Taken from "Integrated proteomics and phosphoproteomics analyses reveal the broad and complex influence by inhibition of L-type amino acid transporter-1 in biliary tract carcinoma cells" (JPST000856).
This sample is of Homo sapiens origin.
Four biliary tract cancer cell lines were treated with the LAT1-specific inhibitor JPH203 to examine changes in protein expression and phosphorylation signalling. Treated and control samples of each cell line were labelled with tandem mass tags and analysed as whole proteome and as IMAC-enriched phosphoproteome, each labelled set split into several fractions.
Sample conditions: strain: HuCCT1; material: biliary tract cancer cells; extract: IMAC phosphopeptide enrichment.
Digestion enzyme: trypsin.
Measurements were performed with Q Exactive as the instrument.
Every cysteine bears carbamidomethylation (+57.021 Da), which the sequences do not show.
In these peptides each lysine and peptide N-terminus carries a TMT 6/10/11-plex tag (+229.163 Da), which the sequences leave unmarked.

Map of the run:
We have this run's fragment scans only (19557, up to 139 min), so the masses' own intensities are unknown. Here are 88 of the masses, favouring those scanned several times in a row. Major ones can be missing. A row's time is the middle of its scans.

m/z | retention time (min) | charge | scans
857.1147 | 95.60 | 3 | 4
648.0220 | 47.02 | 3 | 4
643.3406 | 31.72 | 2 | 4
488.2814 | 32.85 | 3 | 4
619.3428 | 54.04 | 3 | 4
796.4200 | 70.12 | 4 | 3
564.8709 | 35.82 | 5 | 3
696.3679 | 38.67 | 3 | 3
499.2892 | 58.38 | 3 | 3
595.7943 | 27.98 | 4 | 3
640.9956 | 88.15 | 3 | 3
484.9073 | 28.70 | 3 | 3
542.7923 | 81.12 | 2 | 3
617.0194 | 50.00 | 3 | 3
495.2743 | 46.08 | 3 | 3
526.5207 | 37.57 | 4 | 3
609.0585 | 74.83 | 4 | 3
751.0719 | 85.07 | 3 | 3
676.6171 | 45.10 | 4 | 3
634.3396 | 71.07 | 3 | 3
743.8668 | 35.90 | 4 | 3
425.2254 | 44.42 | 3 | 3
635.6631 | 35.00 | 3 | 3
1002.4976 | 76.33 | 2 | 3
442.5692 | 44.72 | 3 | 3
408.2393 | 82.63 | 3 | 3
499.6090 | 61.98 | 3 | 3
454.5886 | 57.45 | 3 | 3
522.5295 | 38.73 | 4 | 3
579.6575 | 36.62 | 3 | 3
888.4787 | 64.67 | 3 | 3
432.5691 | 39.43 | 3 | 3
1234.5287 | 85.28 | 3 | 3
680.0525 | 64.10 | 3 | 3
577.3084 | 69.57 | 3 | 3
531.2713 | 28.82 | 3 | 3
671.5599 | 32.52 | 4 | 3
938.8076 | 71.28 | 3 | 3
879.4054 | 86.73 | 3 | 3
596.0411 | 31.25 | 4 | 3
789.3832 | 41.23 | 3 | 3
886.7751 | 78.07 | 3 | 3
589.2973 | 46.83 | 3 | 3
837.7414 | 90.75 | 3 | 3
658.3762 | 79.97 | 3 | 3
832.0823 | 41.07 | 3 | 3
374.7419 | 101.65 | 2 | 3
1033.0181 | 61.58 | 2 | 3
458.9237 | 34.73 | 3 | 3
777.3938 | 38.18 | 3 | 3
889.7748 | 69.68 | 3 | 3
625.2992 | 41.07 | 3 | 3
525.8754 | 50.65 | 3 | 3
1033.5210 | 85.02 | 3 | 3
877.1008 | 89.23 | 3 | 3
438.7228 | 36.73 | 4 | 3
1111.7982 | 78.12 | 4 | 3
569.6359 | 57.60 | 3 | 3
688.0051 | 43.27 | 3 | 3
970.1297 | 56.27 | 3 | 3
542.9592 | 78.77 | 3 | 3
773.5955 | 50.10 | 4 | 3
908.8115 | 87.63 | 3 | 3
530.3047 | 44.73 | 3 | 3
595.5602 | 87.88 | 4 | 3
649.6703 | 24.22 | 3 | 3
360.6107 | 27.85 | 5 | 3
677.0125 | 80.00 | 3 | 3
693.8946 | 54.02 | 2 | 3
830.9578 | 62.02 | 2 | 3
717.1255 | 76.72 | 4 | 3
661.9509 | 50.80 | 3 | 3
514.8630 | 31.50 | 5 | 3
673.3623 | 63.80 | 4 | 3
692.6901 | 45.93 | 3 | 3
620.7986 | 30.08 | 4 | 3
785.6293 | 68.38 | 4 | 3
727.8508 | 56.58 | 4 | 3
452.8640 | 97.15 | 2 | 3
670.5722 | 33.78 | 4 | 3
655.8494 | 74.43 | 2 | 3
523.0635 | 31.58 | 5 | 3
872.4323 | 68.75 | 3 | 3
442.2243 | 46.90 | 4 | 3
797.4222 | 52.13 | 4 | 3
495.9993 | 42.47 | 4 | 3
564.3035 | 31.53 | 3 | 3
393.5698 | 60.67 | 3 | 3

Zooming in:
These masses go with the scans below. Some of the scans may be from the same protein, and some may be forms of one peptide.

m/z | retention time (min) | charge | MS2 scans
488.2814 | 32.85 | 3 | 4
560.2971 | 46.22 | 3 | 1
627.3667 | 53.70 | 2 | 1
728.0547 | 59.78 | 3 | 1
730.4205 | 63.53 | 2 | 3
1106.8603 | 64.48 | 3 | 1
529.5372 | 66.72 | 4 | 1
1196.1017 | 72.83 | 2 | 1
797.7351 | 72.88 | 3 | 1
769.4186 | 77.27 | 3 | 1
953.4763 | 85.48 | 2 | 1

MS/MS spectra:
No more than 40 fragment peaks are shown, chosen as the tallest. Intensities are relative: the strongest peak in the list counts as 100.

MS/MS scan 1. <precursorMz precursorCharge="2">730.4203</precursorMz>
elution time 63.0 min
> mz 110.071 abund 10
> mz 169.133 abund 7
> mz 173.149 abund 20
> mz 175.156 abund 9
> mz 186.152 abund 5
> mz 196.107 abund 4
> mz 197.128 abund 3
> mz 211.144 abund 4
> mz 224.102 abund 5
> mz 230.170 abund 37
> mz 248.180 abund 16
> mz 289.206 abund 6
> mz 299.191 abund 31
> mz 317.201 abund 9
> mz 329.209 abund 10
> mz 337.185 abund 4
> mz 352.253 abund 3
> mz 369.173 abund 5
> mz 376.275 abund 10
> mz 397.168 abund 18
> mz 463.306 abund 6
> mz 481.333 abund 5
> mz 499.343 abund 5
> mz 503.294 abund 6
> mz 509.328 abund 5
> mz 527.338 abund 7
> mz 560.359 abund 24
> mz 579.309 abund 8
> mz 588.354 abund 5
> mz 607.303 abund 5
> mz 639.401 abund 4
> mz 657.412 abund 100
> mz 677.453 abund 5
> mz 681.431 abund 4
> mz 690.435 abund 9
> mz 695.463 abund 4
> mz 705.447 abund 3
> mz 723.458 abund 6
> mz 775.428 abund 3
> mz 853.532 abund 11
Explained peaks: none
Potential peptides: unassigned

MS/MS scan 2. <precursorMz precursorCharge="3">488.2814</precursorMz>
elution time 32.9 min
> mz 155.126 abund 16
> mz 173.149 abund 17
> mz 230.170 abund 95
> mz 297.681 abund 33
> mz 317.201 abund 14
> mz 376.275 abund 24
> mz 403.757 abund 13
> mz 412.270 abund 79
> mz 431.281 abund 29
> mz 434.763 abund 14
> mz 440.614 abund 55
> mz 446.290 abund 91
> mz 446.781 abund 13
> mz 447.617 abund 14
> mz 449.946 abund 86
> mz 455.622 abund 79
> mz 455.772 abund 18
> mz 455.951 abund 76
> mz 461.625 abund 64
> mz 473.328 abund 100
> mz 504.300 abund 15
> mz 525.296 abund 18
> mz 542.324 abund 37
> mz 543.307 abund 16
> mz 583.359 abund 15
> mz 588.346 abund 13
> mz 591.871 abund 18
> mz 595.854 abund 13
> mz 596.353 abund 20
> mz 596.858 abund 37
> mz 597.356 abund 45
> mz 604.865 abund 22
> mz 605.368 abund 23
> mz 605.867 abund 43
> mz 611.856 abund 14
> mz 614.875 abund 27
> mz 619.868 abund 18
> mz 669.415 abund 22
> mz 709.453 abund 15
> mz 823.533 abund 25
Explained peaks: 230.170 (tag ion), 317.201 (b1), 376.275 (y1), 403.757 (y5-NH3(2+)), 412.270 (y5(2+)), 446.781 (y6-H3PO4(2+)), 455.622 (prec-H3PO4(3+)), 473.328 (y2), 542.324 (b3-H3PO4), 709.453 (y4-NH3), 823.533 (y5)
Potential peptides: {"SRS(+79.97)PPRPK": 0.99}

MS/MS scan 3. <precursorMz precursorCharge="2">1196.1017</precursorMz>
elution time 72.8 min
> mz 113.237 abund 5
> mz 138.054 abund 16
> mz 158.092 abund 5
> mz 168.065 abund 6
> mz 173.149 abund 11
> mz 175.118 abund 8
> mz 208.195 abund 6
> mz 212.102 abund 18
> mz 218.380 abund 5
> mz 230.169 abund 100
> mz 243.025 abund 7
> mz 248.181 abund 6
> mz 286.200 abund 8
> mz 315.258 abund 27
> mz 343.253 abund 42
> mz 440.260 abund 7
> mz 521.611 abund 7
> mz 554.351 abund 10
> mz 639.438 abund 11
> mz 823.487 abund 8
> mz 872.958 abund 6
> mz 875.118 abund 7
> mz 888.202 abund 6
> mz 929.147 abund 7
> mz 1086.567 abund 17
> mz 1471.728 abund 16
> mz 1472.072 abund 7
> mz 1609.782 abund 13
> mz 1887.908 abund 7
Explained peaks: 158.092 (y1-NH3), 175.118 (y1), 230.169 (tag ion), 315.258 (a1), 343.253 (b1), 440.260 (y4), 554.351 (b3), 823.487 (b6-H3PO4), 1086.567 (y12)
Potential peptides: {"LPNLSS(+79.97)PSAEGPPGPPSGPAPR": 0.55, "LPNLS(+79.97)SPSAEGPPGPPSGPAPR": 0.25, "LPNLSSPS(+79.97)AEGPPGPPSGPAPR": 0.10}
The fragments leave the site open.

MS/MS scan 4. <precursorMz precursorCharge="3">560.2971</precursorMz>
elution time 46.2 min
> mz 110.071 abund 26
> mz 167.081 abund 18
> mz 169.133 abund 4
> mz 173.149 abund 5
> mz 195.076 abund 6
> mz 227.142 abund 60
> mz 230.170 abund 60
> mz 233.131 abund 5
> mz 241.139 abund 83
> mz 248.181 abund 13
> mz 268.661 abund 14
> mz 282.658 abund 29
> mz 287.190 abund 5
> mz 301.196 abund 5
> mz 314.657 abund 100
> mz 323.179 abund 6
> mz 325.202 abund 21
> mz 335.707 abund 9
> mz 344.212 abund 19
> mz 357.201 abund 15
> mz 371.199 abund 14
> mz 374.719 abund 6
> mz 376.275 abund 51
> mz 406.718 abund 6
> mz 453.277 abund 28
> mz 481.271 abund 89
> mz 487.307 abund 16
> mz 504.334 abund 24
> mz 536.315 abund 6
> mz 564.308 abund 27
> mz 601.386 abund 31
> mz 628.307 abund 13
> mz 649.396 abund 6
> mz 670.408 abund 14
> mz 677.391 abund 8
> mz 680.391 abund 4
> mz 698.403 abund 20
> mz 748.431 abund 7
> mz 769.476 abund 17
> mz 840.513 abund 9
Explained peaks: 110.071 (imm. H), 230.170 (tag ion), 241.139 (b3(2+)), 287.190 (b1), 301.196 (y3(2+)), 314.657 (b4(2+)), 335.707 (y4-H3PO4(2+)), 344.212 (b2), 371.199 (b5(2+)), 376.275 (y1), 406.718 (b6(2+)), 453.277 (a3), 481.271 (b3), 487.307 (y2-NH3), 504.334 (y2), 564.308 (b4-CH4SO), 601.386 (y3), 628.307 (b4), 670.408 (y4-H3PO4), 677.391 (b5-CH4SO), 748.431 (b6-CH4SO), 769.476 (y5-H3PO4), 840.513 (y6-H3PO4)
Potential peptides: {"GGHM(+15.99)IAVS(+79.97)PQK": 0.99}

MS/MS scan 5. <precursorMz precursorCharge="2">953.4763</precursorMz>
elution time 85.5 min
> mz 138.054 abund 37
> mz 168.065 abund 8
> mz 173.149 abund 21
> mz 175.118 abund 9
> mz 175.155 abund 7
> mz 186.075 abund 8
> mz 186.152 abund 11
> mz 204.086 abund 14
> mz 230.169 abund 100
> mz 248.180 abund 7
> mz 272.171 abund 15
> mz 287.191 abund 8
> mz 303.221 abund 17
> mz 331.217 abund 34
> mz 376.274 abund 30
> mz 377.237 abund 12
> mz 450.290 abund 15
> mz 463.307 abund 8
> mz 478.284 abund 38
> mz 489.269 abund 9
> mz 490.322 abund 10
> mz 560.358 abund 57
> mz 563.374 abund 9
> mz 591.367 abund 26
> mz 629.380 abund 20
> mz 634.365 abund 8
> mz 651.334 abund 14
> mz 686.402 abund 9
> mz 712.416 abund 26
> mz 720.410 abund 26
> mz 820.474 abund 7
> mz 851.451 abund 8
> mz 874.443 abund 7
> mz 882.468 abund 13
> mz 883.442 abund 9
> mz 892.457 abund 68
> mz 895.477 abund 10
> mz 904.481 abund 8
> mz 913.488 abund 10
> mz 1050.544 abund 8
Explained peaks: 230.169 (tag ion), 303.221 (a1), 331.217 (b1), 376.274 (y1), 450.290 (a2), 463.307 (y2), 478.284 (b2), 560.358 (y3), 563.374 (a3), 591.367 (b3), 629.380 (y4-H3PO4), 720.410 (b4), 874.443 (b6-H2O), 892.457 (b6), 904.481 (prec-H3PO4(2+))
Potential peptides: {"TFLEGDWTS(+79.97)PSK": 0.95}

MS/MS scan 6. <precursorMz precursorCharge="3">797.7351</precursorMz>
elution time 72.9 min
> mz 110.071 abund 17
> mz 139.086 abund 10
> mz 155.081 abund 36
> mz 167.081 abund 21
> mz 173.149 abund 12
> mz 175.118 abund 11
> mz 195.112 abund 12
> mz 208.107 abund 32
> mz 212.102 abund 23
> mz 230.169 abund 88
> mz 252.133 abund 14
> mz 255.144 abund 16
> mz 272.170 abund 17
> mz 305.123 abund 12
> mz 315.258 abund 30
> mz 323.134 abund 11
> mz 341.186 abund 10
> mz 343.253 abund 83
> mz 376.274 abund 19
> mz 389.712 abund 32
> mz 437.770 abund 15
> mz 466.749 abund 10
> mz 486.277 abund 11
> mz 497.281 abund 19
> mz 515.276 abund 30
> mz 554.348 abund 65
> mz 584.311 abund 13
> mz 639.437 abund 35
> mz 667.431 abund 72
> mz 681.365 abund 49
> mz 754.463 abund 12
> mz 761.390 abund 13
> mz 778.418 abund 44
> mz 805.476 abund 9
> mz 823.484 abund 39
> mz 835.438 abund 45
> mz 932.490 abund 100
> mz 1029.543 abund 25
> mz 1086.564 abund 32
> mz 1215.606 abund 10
Explained peaks: 155.081 (int(GP)), 175.118 (y1), 195.112 (int(PP)), 212.102 (int(PN)), 230.169 (tag ion), 252.133 (int(GPP)), 255.144 (y2-NH3), 272.170 (y2), 315.258 (a1), 341.186 (y7(2+)), 343.253 (b1), 389.712 (y8(2+)), 466.749 (y10(2+)), 497.281 (y5), 515.276 (y11(2+)), 554.348 (b3), 584.311 (y6), 639.437 (a4), 667.431 (b4), 681.365 (y7), 754.463 (b5), 761.390 (y8-NH3), 778.418 (y8), 823.484 (b6-H3PO4), 835.438 (y9), 932.490 (y10), 1029.543 (y11), 1086.564 (y12), 1215.606 (y13)
Potential peptides: {"LPNLSS(+79.97)PSAEGPPGPPSGPAPR": 0.95}

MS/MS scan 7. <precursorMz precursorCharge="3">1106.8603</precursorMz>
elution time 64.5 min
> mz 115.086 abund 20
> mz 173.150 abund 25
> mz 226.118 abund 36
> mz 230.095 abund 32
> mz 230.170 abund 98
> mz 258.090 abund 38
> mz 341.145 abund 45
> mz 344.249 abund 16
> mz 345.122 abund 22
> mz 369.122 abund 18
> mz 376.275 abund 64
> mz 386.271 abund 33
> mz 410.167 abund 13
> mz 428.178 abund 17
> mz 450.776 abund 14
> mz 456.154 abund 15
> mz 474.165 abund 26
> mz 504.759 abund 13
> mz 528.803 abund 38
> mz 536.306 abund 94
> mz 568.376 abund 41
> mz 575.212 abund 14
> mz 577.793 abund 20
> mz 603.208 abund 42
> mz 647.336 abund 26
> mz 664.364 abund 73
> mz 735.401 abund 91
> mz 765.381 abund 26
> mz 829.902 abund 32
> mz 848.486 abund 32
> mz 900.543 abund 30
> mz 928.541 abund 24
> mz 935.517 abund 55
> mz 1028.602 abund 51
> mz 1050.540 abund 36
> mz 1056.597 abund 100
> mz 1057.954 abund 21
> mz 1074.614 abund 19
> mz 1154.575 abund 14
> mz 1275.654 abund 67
Explained peaks: 226.118 (int(QP)), 230.095 (int(PC-CO)), 230.170 (tag ion), 258.090 (int(PC)), 341.145 (int(PQD)), 345.122 (int(PCS)), 376.275 (y1), 386.271 (b1), 428.178 (int(PQDS)), 474.165 (int(PCSE)), 504.759 (b7-H2O(2+)), 528.803 (b8-H3PO4(2+)), 536.306 (y2), 568.376 (b3-H2O), 577.793 (b8(2+)), 603.208 (int(PCSEE)), 647.336 (y3-NH3), 664.364 (y3), 735.401 (y4), 765.381 (b12-H3PO4(2+)), 829.902 (b13-H3PO4(2+)), 848.486 (y5), 928.541 (b7-H3PO4), 935.517 (y6), 1050.540 (y7), 1056.597 (b8-H3PO4), 1154.575 (b8), 1275.654 (y9)
Potential peptides: {"RISSS(+79.97)SVQPCSEEVSTPQDSLAQCK": 0.30, "RIS(+79.97)SSSVQPCSEEVSTPQDSLAQCK": 0.25, "RISSSS(+79.97)VQPCSEEVSTPQDSLAQCK": 0.25, "RISS(+79.97)SSVQPCSEEVSTPQDSLAQCK": 0.15}
The fragments leave the site open.

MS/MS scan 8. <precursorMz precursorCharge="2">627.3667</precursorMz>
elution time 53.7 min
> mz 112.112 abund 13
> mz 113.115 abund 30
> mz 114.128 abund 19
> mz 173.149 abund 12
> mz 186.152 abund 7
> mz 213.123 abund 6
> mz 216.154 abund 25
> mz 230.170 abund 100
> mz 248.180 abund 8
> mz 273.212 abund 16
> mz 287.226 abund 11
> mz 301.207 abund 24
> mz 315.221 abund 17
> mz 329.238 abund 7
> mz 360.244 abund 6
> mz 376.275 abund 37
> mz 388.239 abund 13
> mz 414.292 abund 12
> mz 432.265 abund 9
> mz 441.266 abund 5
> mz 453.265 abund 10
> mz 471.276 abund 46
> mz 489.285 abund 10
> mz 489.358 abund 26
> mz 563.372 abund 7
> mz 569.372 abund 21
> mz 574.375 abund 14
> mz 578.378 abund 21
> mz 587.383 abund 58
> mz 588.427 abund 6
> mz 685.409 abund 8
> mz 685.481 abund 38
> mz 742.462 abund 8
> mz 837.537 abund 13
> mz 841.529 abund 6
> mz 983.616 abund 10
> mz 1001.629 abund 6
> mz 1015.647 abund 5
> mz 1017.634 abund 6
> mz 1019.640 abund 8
Explained peaks: 230.170 (tag ion), 273.212 (a1), 301.207 (b1), 360.244 (a2), 376.275 (y1), 388.239 (b2), 471.276 (b3-H3PO4), 489.358 (y2), 578.378 (prec-H3PO4(2+)), 588.427 (y3), 685.481 (y4)
Potential peptides: {"AST(+79.97)PVLK": 0.99}

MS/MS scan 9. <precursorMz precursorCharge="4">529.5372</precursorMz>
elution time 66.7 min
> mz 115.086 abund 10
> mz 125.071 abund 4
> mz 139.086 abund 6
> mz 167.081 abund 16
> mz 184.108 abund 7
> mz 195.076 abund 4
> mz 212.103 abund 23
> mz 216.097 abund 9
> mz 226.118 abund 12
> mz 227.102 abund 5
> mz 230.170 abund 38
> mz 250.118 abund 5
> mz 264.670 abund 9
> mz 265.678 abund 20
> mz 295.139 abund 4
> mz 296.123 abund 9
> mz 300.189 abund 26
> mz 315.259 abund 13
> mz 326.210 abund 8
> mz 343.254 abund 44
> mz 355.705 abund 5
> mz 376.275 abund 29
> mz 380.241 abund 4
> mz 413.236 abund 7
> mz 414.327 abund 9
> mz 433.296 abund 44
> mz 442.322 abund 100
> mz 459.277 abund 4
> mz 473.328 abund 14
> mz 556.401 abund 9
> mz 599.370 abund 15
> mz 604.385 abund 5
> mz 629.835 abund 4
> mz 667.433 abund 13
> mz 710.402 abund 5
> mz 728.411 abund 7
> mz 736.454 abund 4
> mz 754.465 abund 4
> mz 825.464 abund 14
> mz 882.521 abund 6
Explained peaks: 184.108 (int(PN-CO)), 212.103 (int(PN)), 216.097 (int(QS)), 226.118 (int(PQ)), 227.102 (int(PE)), 230.170 (tag ion), 265.678 (y3(2+)), 300.189 (y4-H3PO4(2+)), 315.259 (a1), 343.254 (b1), 376.275 (y1), 413.236 (y6-H3PO4(2+)), 414.327 (a2), 433.296 (y2), 442.322 (b2), 599.370 (y4-H3PO4), 667.433 (b4), 728.411 (y5-H3PO4), 736.454 (b5-H2O), 754.465 (b5), 825.464 (y6-H3PO4), 882.521 (b6)
Potential peptides: {"IVPQSQVPNPES(+79.97)PGK": 0.99}

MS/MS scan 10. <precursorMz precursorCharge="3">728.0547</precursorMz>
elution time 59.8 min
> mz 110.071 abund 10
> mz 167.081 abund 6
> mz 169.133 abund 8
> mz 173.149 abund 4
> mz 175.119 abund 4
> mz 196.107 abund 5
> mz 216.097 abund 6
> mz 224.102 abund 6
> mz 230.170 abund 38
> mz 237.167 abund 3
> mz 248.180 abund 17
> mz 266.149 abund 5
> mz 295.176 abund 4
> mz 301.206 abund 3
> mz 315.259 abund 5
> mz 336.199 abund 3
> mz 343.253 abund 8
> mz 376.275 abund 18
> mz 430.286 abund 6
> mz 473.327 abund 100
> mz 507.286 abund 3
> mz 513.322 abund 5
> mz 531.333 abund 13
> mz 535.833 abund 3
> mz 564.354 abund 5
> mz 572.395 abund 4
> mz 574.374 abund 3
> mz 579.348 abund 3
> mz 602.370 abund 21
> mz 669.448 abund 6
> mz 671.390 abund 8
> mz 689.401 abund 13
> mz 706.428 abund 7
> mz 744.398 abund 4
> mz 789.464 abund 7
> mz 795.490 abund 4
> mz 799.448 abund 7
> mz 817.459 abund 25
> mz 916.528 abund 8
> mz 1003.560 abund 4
Explained peaks: 216.097 (int(SQ)), 230.170 (tag ion), 237.167 (y2(2+)), 315.259 (a1), 343.253 (b1), 376.275 (y1), 430.286 (b2), 473.327 (y2), 513.322 (b3-H2O), 531.333 (b3), 572.395 (y3), 574.374 (a4), 602.370 (b4), 669.448 (y4), 671.390 (b5-H2O), 689.401 (b5), 789.464 (a6), 795.490 (y6-H3PO4), 799.448 (b6-H2O), 817.459 (b6), 916.528 (b7), 1003.560 (b8)
Potential peptides: {"ISTASQVSQGTGS(+79.97)PVPK": 0.90, "ISTASQVSQGT(+79.97)GSPVPK": 0.05}
The fragments leave the site open.

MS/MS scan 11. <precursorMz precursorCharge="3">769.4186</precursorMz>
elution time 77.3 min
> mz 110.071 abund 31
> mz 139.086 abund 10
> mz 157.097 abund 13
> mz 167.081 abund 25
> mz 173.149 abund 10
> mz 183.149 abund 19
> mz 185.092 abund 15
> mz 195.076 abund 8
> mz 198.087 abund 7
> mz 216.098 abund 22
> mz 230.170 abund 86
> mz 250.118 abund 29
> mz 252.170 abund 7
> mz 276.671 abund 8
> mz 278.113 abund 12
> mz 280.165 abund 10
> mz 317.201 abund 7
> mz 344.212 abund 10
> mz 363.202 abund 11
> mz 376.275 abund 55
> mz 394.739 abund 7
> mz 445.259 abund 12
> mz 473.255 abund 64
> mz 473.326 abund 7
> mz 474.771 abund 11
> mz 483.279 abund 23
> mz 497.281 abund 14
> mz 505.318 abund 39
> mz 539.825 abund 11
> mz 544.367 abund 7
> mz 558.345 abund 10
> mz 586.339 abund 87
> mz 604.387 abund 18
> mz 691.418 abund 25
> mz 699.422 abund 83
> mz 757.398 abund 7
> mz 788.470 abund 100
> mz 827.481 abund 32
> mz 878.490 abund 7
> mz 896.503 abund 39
Explained peaks: 157.097 (int(PS-CO)), 167.081 (int(PS-H2O)), 185.092 (int(PS)), 198.087 (int(SQ-H2O)), 216.098 (int(SQ)), 230.170 (tag ion), 344.212 (b1), 376.275 (y1), 394.739 (y5(2+)), 445.259 (a2), 473.255 (b2), 505.318 (y2), 558.345 (a3), 586.339 (b3), 604.387 (y3), 691.418 (y4), 699.422 (b4), 788.470 (y5), 827.481 (b5), 896.503 (b6-H3PO4)
Potential peptides: {"NEIIQS(+79.97)PISQVPSVEK": 0.99}

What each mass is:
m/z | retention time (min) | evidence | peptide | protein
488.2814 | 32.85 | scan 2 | SRS(+79.97)PPRPK | CACTIN
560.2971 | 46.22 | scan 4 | GGHM(+15.99)IAVS(+79.97)PQK | YEATS2
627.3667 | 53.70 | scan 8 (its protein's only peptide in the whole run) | AST(+79.97)PVLK | TLE1 (rests on one peptide)
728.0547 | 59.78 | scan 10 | ISTASQVSQGTGS(+79.97)PVPK (site uncertain) | YEATS2
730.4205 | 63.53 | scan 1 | unknown | -
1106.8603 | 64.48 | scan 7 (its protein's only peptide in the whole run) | RISSS(+79.97)SVQPCSEEVSTPQDSLAQCK (site uncertain) | HELZ (rests on one peptide)
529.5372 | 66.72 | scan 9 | IVPQSQVPNPES(+79.97)PGK | YEATS2
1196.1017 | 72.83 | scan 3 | LPNLSS(+79.97)PSAEGPPGPPSGPAPR (site uncertain) | TOM1
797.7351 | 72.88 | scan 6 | LPNLSS(+79.97)PSAEGPPGPPSGPAPR | TOM1
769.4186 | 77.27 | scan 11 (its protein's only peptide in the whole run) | NEIIQS(+79.97)PISQVPSVEK | ZFYVE16 (rests on one peptide)
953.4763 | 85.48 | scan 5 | TFLEGDWTS(+79.97)PSK | RBM15B

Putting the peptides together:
- Scans 4, 9 and 10: 3 peptides of YEATS domain-containing protein 2 (YEATS2, Q9ULM3). These scans cover residues 436-450, 524-540 and 620-630 of its 1422 residues.